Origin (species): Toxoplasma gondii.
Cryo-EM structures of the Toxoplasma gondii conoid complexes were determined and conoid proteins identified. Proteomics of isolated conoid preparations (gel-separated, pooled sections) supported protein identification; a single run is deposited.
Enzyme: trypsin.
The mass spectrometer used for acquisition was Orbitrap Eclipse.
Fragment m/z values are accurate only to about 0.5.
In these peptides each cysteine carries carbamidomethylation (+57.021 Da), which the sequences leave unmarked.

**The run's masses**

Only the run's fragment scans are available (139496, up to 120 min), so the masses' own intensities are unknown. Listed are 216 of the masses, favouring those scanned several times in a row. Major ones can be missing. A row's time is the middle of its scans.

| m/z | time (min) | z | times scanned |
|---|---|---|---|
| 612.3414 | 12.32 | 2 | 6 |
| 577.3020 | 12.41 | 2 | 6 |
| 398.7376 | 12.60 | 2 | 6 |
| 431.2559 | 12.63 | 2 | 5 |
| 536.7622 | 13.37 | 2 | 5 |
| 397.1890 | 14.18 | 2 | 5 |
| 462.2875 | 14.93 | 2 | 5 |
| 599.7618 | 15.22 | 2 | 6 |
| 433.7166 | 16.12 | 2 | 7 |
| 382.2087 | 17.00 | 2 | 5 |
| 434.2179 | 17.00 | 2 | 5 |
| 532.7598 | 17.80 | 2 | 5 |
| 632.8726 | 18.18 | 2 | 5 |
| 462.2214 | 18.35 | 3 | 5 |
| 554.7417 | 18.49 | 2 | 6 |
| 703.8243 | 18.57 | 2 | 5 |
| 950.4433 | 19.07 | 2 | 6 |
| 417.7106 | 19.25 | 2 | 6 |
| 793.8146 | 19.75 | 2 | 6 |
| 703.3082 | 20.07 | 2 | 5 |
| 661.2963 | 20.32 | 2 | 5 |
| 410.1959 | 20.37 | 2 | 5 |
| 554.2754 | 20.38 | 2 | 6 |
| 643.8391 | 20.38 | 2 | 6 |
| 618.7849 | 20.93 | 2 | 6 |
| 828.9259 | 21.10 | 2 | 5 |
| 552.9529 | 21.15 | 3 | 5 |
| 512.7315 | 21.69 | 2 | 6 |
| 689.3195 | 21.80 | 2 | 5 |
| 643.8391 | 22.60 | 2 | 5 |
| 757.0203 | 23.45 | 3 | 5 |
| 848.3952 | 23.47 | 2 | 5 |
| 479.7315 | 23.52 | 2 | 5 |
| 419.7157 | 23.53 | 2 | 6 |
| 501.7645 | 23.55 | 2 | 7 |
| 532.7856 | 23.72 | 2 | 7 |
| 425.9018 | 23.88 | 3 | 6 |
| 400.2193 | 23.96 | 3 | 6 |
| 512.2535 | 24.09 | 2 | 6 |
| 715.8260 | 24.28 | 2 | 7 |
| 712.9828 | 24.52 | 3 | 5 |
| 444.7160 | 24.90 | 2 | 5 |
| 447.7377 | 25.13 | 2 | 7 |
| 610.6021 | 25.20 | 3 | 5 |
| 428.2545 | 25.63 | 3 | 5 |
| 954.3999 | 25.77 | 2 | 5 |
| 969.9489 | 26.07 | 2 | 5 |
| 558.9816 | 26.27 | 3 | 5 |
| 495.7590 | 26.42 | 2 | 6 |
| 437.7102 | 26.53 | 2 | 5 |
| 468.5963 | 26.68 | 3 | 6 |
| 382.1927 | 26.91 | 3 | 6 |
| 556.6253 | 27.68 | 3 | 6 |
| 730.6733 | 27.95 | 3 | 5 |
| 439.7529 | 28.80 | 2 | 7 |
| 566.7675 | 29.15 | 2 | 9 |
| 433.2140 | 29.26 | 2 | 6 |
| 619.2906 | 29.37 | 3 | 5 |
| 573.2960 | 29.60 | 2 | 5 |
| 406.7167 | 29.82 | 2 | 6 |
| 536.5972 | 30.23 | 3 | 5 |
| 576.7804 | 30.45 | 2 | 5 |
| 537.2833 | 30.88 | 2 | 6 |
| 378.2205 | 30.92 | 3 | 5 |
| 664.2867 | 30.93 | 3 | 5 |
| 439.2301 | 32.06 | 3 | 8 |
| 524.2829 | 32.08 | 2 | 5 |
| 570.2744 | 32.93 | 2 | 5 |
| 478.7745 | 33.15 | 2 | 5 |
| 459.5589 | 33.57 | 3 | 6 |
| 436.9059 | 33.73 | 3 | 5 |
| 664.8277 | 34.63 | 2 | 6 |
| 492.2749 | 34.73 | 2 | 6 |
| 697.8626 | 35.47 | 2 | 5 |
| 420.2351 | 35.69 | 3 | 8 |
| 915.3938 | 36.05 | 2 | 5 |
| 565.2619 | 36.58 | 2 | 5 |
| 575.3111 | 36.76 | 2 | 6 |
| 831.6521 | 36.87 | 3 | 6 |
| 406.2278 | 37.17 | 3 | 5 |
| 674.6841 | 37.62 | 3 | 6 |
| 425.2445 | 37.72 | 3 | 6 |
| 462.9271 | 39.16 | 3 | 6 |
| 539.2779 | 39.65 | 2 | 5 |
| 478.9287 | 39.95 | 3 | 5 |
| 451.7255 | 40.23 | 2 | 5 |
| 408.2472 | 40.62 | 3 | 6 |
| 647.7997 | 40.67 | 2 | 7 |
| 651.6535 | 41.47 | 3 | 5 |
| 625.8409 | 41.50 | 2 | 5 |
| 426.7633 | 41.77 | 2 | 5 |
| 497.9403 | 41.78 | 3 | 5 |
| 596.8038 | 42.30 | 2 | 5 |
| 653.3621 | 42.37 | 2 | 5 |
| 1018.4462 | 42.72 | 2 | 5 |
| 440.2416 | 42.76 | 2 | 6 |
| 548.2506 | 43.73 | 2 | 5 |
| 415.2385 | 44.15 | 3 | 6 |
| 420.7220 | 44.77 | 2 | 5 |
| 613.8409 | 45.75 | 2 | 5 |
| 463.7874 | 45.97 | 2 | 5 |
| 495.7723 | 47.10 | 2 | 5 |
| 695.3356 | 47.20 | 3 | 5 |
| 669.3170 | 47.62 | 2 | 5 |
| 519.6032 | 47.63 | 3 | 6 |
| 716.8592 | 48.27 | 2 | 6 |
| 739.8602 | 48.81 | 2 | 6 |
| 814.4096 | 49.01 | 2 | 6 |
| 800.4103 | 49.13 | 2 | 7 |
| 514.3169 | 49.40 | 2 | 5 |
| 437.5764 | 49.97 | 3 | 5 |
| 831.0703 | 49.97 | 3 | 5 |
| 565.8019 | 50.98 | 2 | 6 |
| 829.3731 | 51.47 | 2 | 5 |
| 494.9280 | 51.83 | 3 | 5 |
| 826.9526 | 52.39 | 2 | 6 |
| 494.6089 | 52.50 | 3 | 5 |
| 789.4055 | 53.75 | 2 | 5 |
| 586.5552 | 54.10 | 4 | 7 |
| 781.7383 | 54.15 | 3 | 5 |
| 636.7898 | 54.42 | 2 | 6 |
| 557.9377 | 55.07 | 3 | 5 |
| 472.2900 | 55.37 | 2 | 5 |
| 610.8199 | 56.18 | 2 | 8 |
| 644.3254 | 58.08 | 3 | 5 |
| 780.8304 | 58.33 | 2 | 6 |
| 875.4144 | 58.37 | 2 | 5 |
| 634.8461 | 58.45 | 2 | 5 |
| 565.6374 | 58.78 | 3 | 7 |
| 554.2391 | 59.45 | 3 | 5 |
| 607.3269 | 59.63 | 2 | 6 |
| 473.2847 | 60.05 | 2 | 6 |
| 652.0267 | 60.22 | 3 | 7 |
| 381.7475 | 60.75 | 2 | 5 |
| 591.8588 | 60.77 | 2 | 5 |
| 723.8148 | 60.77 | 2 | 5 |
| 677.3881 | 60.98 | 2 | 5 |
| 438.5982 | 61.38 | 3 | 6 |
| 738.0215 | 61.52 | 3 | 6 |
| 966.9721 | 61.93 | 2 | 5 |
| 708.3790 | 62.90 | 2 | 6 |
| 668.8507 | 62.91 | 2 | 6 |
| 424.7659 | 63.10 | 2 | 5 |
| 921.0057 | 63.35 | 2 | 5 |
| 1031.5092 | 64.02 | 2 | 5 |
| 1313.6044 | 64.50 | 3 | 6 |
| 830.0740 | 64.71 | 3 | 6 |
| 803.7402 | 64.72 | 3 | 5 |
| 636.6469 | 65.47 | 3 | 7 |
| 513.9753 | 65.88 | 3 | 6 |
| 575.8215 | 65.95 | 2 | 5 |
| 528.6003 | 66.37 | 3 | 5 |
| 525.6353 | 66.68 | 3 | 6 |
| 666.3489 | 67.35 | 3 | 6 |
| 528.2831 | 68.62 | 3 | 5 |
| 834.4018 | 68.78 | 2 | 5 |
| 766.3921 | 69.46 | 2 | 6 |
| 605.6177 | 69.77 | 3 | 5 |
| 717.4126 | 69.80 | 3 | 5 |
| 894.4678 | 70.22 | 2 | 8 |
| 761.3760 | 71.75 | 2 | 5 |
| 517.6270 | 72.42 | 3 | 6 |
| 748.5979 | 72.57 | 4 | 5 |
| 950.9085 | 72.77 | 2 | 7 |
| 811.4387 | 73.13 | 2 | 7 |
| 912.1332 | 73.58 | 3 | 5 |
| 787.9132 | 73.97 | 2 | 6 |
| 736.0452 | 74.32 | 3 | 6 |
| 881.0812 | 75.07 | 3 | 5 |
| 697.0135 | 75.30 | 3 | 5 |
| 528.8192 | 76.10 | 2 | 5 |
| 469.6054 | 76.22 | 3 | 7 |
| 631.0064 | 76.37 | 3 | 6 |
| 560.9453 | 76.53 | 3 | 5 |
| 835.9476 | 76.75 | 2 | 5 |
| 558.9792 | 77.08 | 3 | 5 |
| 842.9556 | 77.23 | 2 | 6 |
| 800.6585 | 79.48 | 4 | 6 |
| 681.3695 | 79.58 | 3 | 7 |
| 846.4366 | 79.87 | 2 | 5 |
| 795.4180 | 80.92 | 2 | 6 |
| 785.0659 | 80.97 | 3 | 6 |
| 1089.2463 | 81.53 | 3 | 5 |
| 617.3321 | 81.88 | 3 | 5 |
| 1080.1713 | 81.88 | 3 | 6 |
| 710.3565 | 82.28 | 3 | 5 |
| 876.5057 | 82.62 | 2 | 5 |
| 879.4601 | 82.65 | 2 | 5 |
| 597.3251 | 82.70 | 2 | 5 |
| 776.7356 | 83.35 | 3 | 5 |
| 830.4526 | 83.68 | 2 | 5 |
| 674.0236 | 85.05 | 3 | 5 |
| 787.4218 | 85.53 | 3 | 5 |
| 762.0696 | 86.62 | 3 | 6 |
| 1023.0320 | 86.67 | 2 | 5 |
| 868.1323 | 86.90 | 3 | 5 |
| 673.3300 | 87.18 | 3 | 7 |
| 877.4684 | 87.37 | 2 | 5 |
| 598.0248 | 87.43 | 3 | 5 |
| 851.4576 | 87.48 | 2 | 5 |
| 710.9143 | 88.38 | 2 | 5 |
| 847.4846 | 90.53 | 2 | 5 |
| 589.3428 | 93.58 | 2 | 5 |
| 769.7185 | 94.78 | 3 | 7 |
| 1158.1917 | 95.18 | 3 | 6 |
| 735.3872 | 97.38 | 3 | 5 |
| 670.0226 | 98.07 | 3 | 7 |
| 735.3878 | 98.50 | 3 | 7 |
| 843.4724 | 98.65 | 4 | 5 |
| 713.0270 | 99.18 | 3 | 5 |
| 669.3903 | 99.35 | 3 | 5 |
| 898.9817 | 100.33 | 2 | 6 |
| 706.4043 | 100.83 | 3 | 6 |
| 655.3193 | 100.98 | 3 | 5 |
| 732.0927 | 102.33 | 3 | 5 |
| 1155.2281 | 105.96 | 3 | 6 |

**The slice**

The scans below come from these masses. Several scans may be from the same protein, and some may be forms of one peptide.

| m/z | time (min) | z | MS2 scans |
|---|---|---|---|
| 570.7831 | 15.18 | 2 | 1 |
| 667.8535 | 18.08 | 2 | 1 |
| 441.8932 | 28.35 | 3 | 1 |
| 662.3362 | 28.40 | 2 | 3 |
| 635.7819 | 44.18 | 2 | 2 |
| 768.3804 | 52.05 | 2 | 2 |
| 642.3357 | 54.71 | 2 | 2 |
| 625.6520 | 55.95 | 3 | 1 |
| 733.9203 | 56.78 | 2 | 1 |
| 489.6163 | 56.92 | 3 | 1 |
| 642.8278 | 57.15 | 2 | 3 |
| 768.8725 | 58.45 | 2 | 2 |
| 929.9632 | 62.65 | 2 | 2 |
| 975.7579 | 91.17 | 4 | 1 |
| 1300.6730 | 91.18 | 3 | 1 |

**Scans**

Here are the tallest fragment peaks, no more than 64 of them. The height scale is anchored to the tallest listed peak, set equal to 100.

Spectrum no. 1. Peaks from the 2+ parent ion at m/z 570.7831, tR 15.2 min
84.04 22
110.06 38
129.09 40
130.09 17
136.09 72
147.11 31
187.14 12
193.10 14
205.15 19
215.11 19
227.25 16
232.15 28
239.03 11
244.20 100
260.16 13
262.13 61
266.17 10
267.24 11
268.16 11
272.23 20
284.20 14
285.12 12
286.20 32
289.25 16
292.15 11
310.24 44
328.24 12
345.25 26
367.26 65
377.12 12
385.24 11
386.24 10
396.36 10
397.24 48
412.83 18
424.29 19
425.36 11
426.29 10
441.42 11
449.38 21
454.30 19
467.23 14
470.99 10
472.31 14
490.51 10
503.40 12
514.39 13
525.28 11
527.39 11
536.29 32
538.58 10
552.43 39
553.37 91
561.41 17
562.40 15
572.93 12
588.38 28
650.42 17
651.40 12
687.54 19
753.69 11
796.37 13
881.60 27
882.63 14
Best hit: CVGHVLGENR - secure
From: MaoC family domain-containing protein (TGME49_229140, A0A125YVZ4)
Fragment annotation: 110.06 (immonium H), 232.15 (a2+), 260.16 (b2+), 272.23 (y2-NH3+), 289.25 (y2+ or a3+), 412.83 (y7++), 441.42 (y8++), 454.30 (b4+), 553.37 (b5+), 588.38 (y5+), 687.54 (y6+), 881.60 (y8+), 882.63 (y8+ iso1)

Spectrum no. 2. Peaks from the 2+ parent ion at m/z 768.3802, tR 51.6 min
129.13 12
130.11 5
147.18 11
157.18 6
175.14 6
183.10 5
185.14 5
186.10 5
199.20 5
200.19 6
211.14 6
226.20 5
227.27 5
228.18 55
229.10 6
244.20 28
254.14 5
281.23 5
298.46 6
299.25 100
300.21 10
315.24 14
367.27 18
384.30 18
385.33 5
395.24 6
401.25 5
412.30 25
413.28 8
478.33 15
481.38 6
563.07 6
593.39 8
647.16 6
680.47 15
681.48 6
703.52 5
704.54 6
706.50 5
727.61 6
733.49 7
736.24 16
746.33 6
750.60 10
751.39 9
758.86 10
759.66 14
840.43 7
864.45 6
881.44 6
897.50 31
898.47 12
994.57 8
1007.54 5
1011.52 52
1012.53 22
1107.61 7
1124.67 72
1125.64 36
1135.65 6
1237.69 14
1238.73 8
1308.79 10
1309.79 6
Best hit: LNAILNGCSDYAPK - secure
From: Mitochondrial inner membrane translocase subunit TIM17, putative (TGME49_214150, A0A125YMS9)
Fragment annotation: 129.13 (y1-H2O+), 147.18 (y1+), 200.19 (a2+), 211.14 (b2-NH3+), 226.20 (y2-H2O+), 228.18 (b2+), 244.20 (y2+), 281.23 (b3-H2O+), 299.25 (b3+), 315.24 (y3+), 384.30 (a4+), 395.24 (b4-NH3+), 412.30 (b4+), 413.28 (b4+ iso1), 478.33 (y4+), 563.07 (y10++), 593.39 (y5+), 680.47 (y6+), 681.48 (y6+ iso1), 759.66 (parent-H2O++), 840.43 (y7+), 897.50 (y8+), 898.47 (y8+ iso1), 994.57 (y9-NH3+), 1011.52 (y9+), 1012.53 (y9+ iso1), 1107.61 (y10-NH3+), 1124.67 (y10+), 1125.64 (y10+ iso1), 1237.69 (y11+), 1238.73 (y11+ iso1), 1308.79 (y12+), 1309.79 (y12+ iso1)

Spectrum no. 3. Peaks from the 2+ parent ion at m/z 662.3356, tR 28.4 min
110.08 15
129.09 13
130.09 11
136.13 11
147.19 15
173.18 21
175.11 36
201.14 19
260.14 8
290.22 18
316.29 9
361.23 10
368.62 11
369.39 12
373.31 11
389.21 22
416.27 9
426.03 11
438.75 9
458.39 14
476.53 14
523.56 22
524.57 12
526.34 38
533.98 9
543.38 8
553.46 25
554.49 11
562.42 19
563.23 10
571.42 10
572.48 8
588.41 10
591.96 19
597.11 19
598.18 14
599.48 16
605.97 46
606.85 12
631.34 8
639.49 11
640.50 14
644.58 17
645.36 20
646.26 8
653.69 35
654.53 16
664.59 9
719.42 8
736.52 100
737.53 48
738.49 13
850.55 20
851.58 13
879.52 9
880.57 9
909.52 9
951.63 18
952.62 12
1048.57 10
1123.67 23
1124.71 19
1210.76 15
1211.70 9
Best hit: LSGDTNPLHVDR - secure
From: MaoC family domain-containing protein (TGME49_229140, A0A125YVZ4)
Fragment annotation: 110.08 (immonium H), 173.18 (a2+), 175.11 (y1+), 201.14 (b2+), 290.22 (y2+), 373.31 (b4+), 389.21 (y3+), 426.03 (y7++), 476.53 (y8++), 526.34 (y4+), 533.98 (y9++), 562.42 (y10++), 588.41 (b6+), 605.97 (y11++), 639.49 (y5+), 653.69 (parent-H2O++), 719.42 (y6-NH3+), 736.52 (y6+), 737.53 (y6+ iso1), 850.55 (y7+), 851.58 (y7+ iso1), 951.63 (y8+), 952.62 (y8+ iso1), 1048.57 (y9-H2O+), 1123.67 (y10+), 1124.71 (y10+ iso1), 1210.76 (y11+), 1211.70 (y11+ iso1)

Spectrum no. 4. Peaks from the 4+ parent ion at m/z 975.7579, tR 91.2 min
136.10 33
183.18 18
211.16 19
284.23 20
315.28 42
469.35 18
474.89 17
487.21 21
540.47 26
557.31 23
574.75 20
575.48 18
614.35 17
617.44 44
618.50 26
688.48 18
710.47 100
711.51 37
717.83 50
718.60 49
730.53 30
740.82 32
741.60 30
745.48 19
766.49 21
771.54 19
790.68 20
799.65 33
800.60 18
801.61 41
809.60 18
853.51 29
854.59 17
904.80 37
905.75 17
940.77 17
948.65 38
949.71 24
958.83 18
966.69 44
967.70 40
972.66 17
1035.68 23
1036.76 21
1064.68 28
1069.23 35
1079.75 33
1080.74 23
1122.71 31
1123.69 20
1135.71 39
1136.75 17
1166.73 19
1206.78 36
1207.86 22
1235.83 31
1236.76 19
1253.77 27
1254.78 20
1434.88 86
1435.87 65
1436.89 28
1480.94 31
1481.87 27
Best hit: TGGVHSNLSLLSSPVSPTSLSAPLYPSQSSFALSSQPAK - probable
From: Mitochondrial inner membrane translocase subunit TIM17, putative (TGME49_214150, A0A125YMS9)
Fragment annotation: 136.10 (immonium Y), 315.28 (y3+ or b4+), 474.89 (y9++ or b10-H2O++), 540.47 (b11++), 617.44 (y6+), 730.53 (y7+), 766.49 (b8+), 799.65 (y15++), 801.61 (y8+), 853.51 (b9+), 854.59 (b9+ iso1), 904.80 (y17++), 948.65 (y9+), 949.71 (y9+ iso1), 966.69 (b10+), 1035.68 (y10+), 1079.75 (b11+), 1080.74 (b11+ iso1), 1122.71 (y11+), 1123.69 (y11+ iso1), 1166.73 (b12+), 1253.77 (b13+), 1254.78 (b13+ iso1), 1434.88 (y14+), 1435.87 (y14+ iso1)

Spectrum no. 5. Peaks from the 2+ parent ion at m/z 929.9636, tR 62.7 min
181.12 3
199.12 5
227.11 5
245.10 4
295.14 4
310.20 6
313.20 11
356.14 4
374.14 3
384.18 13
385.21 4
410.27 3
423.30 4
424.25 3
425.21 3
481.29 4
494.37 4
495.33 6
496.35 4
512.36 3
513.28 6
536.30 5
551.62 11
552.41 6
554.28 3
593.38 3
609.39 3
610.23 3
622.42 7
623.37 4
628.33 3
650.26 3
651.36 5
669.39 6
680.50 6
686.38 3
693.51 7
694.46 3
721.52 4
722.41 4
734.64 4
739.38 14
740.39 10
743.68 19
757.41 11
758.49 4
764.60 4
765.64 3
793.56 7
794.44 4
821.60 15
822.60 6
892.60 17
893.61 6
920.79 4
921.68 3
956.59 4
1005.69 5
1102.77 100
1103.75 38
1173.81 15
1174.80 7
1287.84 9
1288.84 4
Best hit: EDEPTNAPIAGAAAGALYK - secure
From: Mitochondrial inner membrane translocase subunit TIM17, putative (TGME49_214150, A0A125YMS9)
Fragment annotation: 227.11 (b2-H2O+), 245.10 (b2+), 310.20 (y2+), 356.14 (b3-H2O+), 374.14 (b3+), 423.30 (y3+), 494.37 (y4+), 551.62 (y5+), 554.28 (b5-H2O+), 622.42 (y6+), 623.37 (y6+ iso1), 669.39 (b6-NH3+), 686.38 (b6+), 693.51 (y7+), 694.46 (y7+ iso1), 739.38 (b7-H2O+), 743.68 (y16++), 757.41 (b7+), 758.49 (b7+ iso1), 764.60 (y8+), 765.64 (y8+ iso1), 821.60 (y9+), 822.60 (y9+ iso1), 892.60 (y10+), 893.61 (y10+ iso1), 1005.69 (y11+), 1102.77 (y12+), 1103.75 (y12+ iso1), 1173.81 (y13+), 1174.80 (y13+ iso1), 1287.84 (y14+), 1288.84 (y14+ iso1)

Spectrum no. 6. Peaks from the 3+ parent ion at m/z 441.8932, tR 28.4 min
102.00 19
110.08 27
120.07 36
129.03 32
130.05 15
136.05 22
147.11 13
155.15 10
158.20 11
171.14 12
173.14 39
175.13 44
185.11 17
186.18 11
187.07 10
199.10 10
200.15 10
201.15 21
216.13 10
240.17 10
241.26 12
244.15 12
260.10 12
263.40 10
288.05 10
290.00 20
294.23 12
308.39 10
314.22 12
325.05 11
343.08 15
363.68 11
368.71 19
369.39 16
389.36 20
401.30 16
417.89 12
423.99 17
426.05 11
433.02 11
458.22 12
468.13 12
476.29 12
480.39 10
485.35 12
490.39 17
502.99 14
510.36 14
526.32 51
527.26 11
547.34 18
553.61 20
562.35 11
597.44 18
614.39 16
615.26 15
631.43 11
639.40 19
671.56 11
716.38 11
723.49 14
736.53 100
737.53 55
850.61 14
The same neutral mass as scan 3, in a different charge state and at about the same time. The peaks in common include scan 3's y1+, y3+, y4+, y5+, y6+, y7++, y8++ and y10++.
Best hit: LSGDTNPLHVDR - secure
From: MaoC family domain-containing protein (TGME49_229140, A0A125YVZ4)
Fragment annotation: 110.08 (immonium H), 173.14 (a2+), 175.13 (y1+), 201.15 (b2+), 240.17 (b3-H2O+), 368.71 (y6++), 389.36 (y3+), 426.05 (y7++), 476.29 (y8++), 526.32 (y4+), 527.26 (y4+ iso1), 562.35 (y10++), 639.40 (y5+), 736.53 (y6+), 737.53 (y6+ iso1)

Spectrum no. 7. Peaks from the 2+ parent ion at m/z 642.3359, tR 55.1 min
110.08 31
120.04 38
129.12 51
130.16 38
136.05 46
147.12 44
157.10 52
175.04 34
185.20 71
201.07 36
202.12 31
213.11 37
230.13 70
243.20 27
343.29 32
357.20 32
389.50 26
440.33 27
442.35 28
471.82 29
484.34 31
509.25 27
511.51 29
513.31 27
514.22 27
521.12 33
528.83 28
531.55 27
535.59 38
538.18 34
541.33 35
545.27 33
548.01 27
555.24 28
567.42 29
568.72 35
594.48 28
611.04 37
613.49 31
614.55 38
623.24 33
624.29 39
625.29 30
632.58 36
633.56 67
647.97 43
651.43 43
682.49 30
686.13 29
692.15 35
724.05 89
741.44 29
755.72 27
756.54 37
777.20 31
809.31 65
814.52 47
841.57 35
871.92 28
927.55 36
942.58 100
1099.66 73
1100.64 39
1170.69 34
Best hit: IAGDLYLNGYGK - secure
From: Mitochondrial inner membrane translocase subunit TIM17, putative (TGME49_214150, A0A125YMS9)
Fragment annotation: 136.05 (immonium Y), 147.12 (y1+), 185.20 (b2+), 357.20 (b4+), 442.35 (a5+), 633.56 (parent-H2O++), 651.43 (y6+), 814.52 (y7+), 927.55 (y8+), 1099.66 (y10+), 1100.64 (y10+ iso1), 1170.69 (y11+)

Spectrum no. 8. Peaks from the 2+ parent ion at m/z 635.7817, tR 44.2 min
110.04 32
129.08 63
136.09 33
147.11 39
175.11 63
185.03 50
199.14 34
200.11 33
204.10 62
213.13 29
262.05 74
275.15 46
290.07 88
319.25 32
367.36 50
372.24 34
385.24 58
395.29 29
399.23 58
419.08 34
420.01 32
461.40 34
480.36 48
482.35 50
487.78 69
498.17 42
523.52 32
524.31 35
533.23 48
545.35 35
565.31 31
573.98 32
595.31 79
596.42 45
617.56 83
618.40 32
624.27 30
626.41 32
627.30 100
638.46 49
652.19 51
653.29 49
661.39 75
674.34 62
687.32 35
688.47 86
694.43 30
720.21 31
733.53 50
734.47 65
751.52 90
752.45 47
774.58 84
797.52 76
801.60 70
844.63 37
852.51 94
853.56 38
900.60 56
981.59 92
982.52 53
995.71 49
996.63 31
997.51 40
Best hit: CEETGVLFCR - secure
From: MaoC family domain-containing protein (TGME49_229140, A0A125YVZ4)
Fragment annotation: 175.11 (y1+), 262.05 (a2+), 290.07 (b2+), 419.08 (b3+), 482.35 (y3+), 595.31 (y4+), 694.43 (y5+), 751.52 (y6+), 752.45 (y6+ iso1), 852.51 (y7+), 853.56 (y7+ iso1), 981.59 (y8+), 982.52 (y8+ iso1)

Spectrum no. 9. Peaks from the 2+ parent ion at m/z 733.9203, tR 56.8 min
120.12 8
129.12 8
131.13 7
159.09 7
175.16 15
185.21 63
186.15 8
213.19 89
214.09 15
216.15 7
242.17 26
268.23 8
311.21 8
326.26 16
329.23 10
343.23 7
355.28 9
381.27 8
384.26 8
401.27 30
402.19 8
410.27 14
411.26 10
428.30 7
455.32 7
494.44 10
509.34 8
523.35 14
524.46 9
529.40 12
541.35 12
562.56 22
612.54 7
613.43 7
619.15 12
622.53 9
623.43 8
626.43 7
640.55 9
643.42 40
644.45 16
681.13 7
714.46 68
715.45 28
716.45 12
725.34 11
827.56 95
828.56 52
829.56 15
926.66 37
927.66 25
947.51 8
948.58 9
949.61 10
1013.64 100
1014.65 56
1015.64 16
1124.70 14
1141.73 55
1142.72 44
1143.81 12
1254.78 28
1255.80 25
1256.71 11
Best hit: VIIQSVLANQPER - secure
From: MaoC family domain-containing protein (TGME49_229140, A0A125YVZ4)
Fragment annotation: 175.16 (y1+), 185.21 (a2+), 213.19 (b2+), 326.26 (b3+), 384.26 (y3-NH3+), 401.27 (y3+), 402.19 (y3+ iso1), 523.35 (b5-H2O+), 529.40 (y4+), 541.35 (b5+), 562.56 (y10-H2O++), 612.54 (a6+), 622.53 (b6-H2O+), 626.43 (y5-NH3+), 640.55 (b6+), 643.42 (y5+), 644.45 (y5+ iso1), 714.46 (y6+), 715.45 (y6+ iso1), 725.34 (parent-H2O++), 827.56 (y7+), 828.56 (y7+ iso1), 926.66 (y8+), 927.66 (y8+ iso1), 1013.64 (y9+), 1014.65 (y9+ iso1), 1124.70 (y10-NH3+), 1141.73 (y10+), 1142.72 (y10+ iso1), 1254.78 (y11+), 1255.80 (y11+ iso1)

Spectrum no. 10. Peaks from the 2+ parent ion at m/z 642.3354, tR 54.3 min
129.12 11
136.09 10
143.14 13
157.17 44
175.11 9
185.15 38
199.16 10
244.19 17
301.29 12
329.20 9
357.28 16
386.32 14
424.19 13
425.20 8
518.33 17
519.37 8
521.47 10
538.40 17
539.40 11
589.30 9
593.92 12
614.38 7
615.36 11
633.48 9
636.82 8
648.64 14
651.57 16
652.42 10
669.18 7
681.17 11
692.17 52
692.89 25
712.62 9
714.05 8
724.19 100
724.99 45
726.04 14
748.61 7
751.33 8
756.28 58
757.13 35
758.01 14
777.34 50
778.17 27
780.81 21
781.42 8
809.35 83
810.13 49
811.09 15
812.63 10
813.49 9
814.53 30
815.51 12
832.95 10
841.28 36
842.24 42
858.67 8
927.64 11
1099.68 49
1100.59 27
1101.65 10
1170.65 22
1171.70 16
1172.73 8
The same precursor as scan 7. Recurring here: scan 7's b2+, b4+, y6+, y7+, y8+, y10+ and y11+.
Best hit: IAGDLYLNGYGK - secure
From: Mitochondrial inner membrane translocase subunit TIM17, putative (TGME49_214150, A0A125YMS9)
Fragment annotation: 129.12 (y1-H2O+), 136.09 (immonium Y), 157.17 (a2+), 185.15 (b2+), 329.20 (a4+), 357.28 (b4+), 424.19 (y4+), 538.40 (y5+), 615.36 (b6-H2O+), 651.57 (y6+), 814.53 (y7+), 815.51 (y7+ iso1), 927.64 (y8+), 1099.68 (y10+), 1100.59 (y10+ iso1), 1170.65 (y11+), 1171.70 (y11+ iso1)

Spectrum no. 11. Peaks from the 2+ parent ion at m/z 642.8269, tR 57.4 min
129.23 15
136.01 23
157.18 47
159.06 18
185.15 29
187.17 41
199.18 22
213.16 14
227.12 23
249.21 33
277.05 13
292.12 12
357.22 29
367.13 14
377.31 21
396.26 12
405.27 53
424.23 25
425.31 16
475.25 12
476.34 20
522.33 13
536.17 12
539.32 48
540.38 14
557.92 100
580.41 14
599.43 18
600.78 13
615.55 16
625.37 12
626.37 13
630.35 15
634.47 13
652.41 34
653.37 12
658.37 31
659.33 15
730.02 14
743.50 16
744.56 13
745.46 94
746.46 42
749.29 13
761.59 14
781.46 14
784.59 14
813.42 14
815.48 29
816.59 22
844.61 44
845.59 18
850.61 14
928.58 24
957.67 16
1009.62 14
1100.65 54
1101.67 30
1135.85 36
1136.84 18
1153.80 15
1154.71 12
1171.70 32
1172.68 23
Compared with scan 10, the neutral mass is about 0.98 Da heavier. The peaks in common include scan 10's b2+, b4+ and y4+.
Best hit: IAGDLYLN[Deamidated]GYGK - probable
From: Mitochondrial inner membrane translocase subunit TIM17, putative (TGME49_214150, A0A125YMS9)
Fragment annotation: 129.23 (y1-H2O+), 136.01 (immonium Y), 157.18 (a2+), 185.15 (b2+), 187.17 (y2-NH3+), 357.22 (b4+), 367.13 (y3+), 424.23 (y4+), 522.33 (y5-NH3+ or y9++), 539.32 (y5+), 540.38 (y5+ iso1), 652.41 (y6+), 653.37 (y6+ iso1), 815.48 (y7+), 928.58 (y8+), 1100.65 (y10+), 1101.67 (y10+ iso1), 1171.70 (y11+), 1172.68 (y11+ iso1)

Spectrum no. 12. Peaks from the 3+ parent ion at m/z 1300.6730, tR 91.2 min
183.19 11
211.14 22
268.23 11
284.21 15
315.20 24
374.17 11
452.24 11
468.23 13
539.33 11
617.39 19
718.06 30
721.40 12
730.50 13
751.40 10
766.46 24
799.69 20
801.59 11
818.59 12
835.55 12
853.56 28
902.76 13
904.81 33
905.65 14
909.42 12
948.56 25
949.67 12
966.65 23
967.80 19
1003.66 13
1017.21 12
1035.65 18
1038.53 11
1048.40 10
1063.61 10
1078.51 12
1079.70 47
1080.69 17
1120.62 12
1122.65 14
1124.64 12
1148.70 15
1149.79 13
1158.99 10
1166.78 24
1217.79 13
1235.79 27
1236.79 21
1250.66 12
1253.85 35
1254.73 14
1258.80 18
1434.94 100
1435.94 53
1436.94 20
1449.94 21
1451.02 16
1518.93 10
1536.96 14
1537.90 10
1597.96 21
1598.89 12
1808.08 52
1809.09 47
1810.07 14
The same neutral mass as scan 4, in a different charge state and at about the same time. Recurring here: that scan's y7+, y8+, y9+, y10+, y11+, y14+, y15++ and y17++.
Best hit: TGGVHSNLSLLSSPVSPTSLSAPLYPSQSSFALSSQPAK - secure
From: Mitochondrial inner membrane translocase subunit TIM17, putative (TGME49_214150, A0A125YMS9)
Fragment annotation: 315.20 (y3+ or b4+), 452.24 (b5+), 539.33 (b6+), 617.39 (y6+), 718.06 (y14++), 730.50 (y7+), 766.46 (b8+), 799.69 (y15++), 801.59 (y8+), 835.55 (b9-H2O+), 853.56 (b9+), 902.76 (b19-H2O++), 904.81 (y17++), 948.56 (y9+), 949.67 (y9+ iso1), 966.65 (b10+), 1035.65 (y10+), 1079.70 (b11+), 1080.69 (b11+ iso1), 1122.65 (y11+), 1148.70 (b12-H2O+), 1149.79 (b12-H2O+ iso1), 1166.78 (b12+), 1235.79 (b13-H2O+), 1250.66 (y12+), 1253.85 (b13+), 1254.73 (b13+ iso1), 1434.94 (y14+), 1435.94 (y14+ iso1), 1449.94 (b15+), 1451.02 (b15+ iso1), 1518.93 (b16-H2O+), 1536.96 (b16+), 1537.90 (b16+ iso1), 1597.96 (y15+), 1598.89 (y15+ iso1), 1808.08 (y17+), 1809.09 (y17+ iso1)

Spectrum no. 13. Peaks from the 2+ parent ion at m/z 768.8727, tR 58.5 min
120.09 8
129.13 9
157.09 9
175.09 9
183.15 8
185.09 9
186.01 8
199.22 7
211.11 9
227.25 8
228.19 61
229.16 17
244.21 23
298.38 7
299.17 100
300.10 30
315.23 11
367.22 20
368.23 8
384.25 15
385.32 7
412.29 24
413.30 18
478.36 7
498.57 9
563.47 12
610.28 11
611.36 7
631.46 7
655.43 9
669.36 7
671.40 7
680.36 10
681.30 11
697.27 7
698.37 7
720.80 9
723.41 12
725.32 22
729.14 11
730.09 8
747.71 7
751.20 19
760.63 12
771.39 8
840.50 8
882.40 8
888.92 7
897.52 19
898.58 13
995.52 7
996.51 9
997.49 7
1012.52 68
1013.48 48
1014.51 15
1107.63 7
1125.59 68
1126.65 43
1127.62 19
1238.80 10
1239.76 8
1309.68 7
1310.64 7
Against scan 2, this peptide measures about 0.99 Da heavier. Shared peaks include that scan's b3+, b4+, y2+, y3+, y4+, y6+, y8+ and y10++.
Best hit: LNAILN[Deamidated]GCSDYAPK - probable
From: Mitochondrial inner membrane translocase subunit TIM17, putative (TGME49_214150, A0A125YMS9)
Fragment annotation: 129.13 (y1-H2O+), 211.11 (b2-NH3+), 227.25 (y2-NH3+), 228.19 (b2+), 244.21 (y2+), 299.17 (b3+), 315.23 (y3+), 384.25 (a4+), 412.29 (b4+), 478.36 (y4+), 563.47 (y10++), 655.43 (y12++), 669.36 (a7+), 680.36 (y6+), 840.50 (y7+ or b8-NH3+), 897.52 (y8+), 898.58 (y8+ iso1), 995.52 (y9-NH3+), 1012.52 (y9+), 1013.48 (y9+ iso1), 1107.63 (y10-H2O+), 1125.59 (y10+), 1126.65 (y10+ iso1), 1309.68 (y12+), 1310.64 (y12+ iso1)

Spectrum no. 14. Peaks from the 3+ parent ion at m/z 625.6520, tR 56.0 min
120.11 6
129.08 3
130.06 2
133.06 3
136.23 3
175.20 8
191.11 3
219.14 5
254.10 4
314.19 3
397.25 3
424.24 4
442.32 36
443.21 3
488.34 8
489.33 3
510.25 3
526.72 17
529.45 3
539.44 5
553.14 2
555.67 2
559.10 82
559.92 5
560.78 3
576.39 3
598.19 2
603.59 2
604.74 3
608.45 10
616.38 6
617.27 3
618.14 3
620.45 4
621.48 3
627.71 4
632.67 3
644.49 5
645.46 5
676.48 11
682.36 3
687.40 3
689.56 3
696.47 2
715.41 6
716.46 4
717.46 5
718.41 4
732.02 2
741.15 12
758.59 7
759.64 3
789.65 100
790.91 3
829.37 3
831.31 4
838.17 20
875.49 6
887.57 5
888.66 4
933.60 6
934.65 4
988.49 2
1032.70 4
Best hit: TRDDQVCLENGVLTVR - secure
From: MaoC family domain-containing protein (TGME49_229140, A0A125YVZ4)
Fragment annotation: 175.20 (y1+), 488.34 (y4+ or b4+), 559.10 (b9++), 644.49 (y6+), 715.41 (b6+), 716.46 (b6+ iso1), 758.59 (y7+), 759.64 (y7+ iso1), 875.49 (b7+), 988.49 (b8+)

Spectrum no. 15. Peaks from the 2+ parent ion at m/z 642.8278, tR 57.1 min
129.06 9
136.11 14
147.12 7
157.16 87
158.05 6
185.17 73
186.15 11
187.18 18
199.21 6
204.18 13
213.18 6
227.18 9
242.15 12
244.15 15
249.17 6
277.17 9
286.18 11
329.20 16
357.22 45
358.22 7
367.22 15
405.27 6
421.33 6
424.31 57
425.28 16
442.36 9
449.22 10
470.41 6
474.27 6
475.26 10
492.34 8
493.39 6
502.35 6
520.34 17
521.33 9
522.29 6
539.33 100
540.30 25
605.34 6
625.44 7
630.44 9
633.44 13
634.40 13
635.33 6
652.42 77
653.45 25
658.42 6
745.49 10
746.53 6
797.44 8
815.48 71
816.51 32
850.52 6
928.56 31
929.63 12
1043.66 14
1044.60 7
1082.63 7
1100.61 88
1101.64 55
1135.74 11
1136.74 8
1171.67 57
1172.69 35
The same precursor as scan 11 and at about the same time. Recurring here: that scan's y3+, y4+, y5+, y6+, y7+, y8+, y10+ and y11+.
Best hit: IAGDLYLN[Deamidated]GYGK - probable
From: Mitochondrial inner membrane translocase subunit TIM17, putative (TGME49_214150, A0A125YMS9)
Fragment annotation: 136.11 (immonium Y), 147.12 (y1+), 157.16 (a2+), 185.17 (b2+), 187.18 (y2-NH3+), 204.18 (y2+), 242.15 (b3+), 329.20 (a4+), 357.22 (b4+), 358.22 (b4+ iso1), 367.22 (y3+), 424.31 (y4+), 425.28 (y4+ iso1), 442.36 (a5+), 470.41 (b5+), 539.33 (y5+), 540.30 (y5+ iso1), 605.34 (a6+), 633.44 (b6+), 652.42 (y6+), 653.45 (y6+ iso1), 746.53 (b7+), 797.44 (y7-H2O+), 815.48 (y7+), 816.51 (y7+ iso1), 928.56 (y8+), 929.63 (y8+ iso1), 1043.66 (y9+), 1044.60 (y9+ iso1), 1082.63 (y10-H2O+), 1100.61 (y10+), 1101.64 (y10+ iso1), 1171.67 (y11+), 1172.69 (y11+ iso1)

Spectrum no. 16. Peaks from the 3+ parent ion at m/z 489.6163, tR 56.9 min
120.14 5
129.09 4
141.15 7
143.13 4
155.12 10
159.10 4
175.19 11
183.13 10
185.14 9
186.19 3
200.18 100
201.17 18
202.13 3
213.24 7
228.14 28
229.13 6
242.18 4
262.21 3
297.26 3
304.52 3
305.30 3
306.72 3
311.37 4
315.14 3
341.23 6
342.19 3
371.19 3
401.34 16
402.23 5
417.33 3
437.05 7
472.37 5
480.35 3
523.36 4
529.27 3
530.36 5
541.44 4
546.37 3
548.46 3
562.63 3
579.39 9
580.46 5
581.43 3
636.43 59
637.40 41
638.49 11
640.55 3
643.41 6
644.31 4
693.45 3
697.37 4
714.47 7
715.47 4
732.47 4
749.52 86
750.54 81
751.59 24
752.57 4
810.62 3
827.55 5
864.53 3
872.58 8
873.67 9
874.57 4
Same neutral mass as scan 9, in a different charge state and at about the same time. The peaks in common include scan 9's b5+, b6+, y1+, y3+, y4+, y5+, y6+ and y7+.
Best hit: VIIQSVLANQPER - probable
From: MaoC family domain-containing protein (TGME49_229140, A0A125YVZ4)
Fragment annotation: 175.19 (y1+), 185.14 (a2+), 213.24 (b2+), 401.34 (y3+), 402.23 (y3+ iso1), 523.36 (b5-H2O+), 529.27 (y4+), 541.44 (b5+), 640.55 (b6+), 643.41 (y5+), 714.47 (y6+), 715.47 (y6+ iso1), 827.55 (y7+)

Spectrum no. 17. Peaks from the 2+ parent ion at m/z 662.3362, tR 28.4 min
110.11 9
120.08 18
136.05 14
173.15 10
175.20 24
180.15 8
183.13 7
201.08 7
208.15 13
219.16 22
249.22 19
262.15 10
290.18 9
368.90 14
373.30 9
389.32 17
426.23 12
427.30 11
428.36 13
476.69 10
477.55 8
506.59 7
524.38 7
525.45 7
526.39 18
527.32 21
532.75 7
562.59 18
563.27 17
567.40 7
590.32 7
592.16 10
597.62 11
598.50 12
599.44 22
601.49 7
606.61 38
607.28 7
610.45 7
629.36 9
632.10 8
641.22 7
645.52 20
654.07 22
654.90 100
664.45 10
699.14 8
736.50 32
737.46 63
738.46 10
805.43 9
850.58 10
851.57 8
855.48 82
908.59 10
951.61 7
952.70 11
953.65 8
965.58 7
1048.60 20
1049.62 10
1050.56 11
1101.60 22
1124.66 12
The same neutral mass as scan 6, at another charge and at about the same time. The peaks in common include that scan's b2+, y1+, y3+, y4+, y6+, y6++ and y10++.
Best hit: LSGDTNPLHVDR - secure
From: MaoC family domain-containing protein (TGME49_229140, A0A125YVZ4)
Fragment annotation: 110.11 (immonium H), 173.15 (a2+), 175.20 (y1+), 183.13 (b2-H2O+), 201.08 (b2+), 290.18 (y2+), 368.90 (y6++), 373.30 (b4+), 389.32 (y3+), 526.39 (y4+), 562.59 (y10++), 736.50 (y6+), 850.58 (y7+), 951.61 (y8+), 1048.60 (y9-H2O+), 1049.62 (y9-H2O+ iso1)

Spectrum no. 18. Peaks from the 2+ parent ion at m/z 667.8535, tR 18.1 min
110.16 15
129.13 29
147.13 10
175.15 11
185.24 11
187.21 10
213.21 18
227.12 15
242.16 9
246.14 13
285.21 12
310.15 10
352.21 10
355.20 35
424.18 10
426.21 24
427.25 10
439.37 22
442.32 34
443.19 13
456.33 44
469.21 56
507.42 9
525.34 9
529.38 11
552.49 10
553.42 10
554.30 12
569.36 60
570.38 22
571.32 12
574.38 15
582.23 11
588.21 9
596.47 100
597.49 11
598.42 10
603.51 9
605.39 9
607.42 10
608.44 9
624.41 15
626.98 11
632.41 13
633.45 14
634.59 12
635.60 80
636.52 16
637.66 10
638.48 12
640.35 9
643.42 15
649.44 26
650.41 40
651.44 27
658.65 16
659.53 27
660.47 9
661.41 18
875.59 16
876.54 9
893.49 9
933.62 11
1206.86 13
Best hit: KSSVSFQEPPTK - favoured
From: MaoC family domain-containing protein (TGME49_229140, A0A125YVZ4), if the peptide is right
Fragment annotation: 129.13 (y1-H2O+), 147.13 (y1+), 285.21 (b3-H2O+), 424.18 (y4-H2O+ or y7++), 442.32 (y4+), 443.19 (y4+ iso1), 554.30 (y5-NH3+), 893.49 (b8+), 933.62 (y8+)

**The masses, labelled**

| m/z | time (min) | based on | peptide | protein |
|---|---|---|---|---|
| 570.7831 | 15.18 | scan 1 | CVGHVLGENR | MaoC family domain-containing protein (A0A125YVZ4) |
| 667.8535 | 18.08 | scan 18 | KSSVSFQEPPTK (uncertain) | MaoC family domain-containing protein (A0A125YVZ4), if the peptide is right |
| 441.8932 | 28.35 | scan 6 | LSGDTNPLHVDR | MaoC family domain-containing protein (A0A125YVZ4) |
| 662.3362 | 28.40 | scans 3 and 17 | LSGDTNPLHVDR | MaoC family domain-containing protein (A0A125YVZ4) |
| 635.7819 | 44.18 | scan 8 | CEETGVLFCR | MaoC family domain-containing protein (A0A125YVZ4) |
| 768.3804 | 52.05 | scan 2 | LNAILNGCSDYAPK | Mitochondrial inner membrane translocase subunit TIM17, putative (A0A125YMS9) |
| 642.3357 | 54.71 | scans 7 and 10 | IAGDLYLNGYGK | Mitochondrial inner membrane translocase subunit TIM17, putative (A0A125YMS9) |
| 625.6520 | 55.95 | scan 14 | TRDDQVCLENGVLTVR | MaoC family domain-containing protein (A0A125YVZ4) |
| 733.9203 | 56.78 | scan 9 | VIIQSVLANQPER | MaoC family domain-containing protein (A0A125YVZ4) |
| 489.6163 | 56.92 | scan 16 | VIIQSVLANQPER | MaoC family domain-containing protein (A0A125YVZ4) |
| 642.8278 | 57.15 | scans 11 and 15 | IAGDLYLN[Deamidated]GYGK | Mitochondrial inner membrane translocase subunit TIM17, putative (A0A125YMS9) |
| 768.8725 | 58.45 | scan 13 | LNAILN[Deamidated]GCSDYAPK | Mitochondrial inner membrane translocase subunit TIM17, putative (A0A125YMS9) |
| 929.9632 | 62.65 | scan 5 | EDEPTNAPIAGAAAGALYK | Mitochondrial inner membrane translocase subunit TIM17, putative (A0A125YMS9) |
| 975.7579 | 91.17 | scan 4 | TGGVHSNLSLLSSPVSPTSLSAPLYPSQSSFALSSQPAK | Mitochondrial inner membrane translocase subunit TIM17, putative (A0A125YMS9) |
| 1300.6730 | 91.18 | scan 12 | TGGVHSNLSLLSSPVSPTSLSAPLYPSQSSFALSSQPAK | Mitochondrial inner membrane translocase subunit TIM17, putative (A0A125YMS9) |

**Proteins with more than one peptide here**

- Scans 1, 3, 6, 8, 9, 14, 16 and 17: 5 peptides of MaoC family domain-containing protein (TGME49_229140, A0A125YVZ4). These scans cover residues 11-20, 138-147, 207-218, 243-255 and 300-315 of its 324 residues. Scan 18 may belong here too.
- Scans 2, 4, 5, 7, 10, 11, 12, 13 and 15: 4 peptides of Mitochondrial inner membrane translocase subunit TIM17, putative (TGME49_214150, A0A125YMS9). These scans cover residues 12-62, 103-116 and 140-158 of its 188 residues.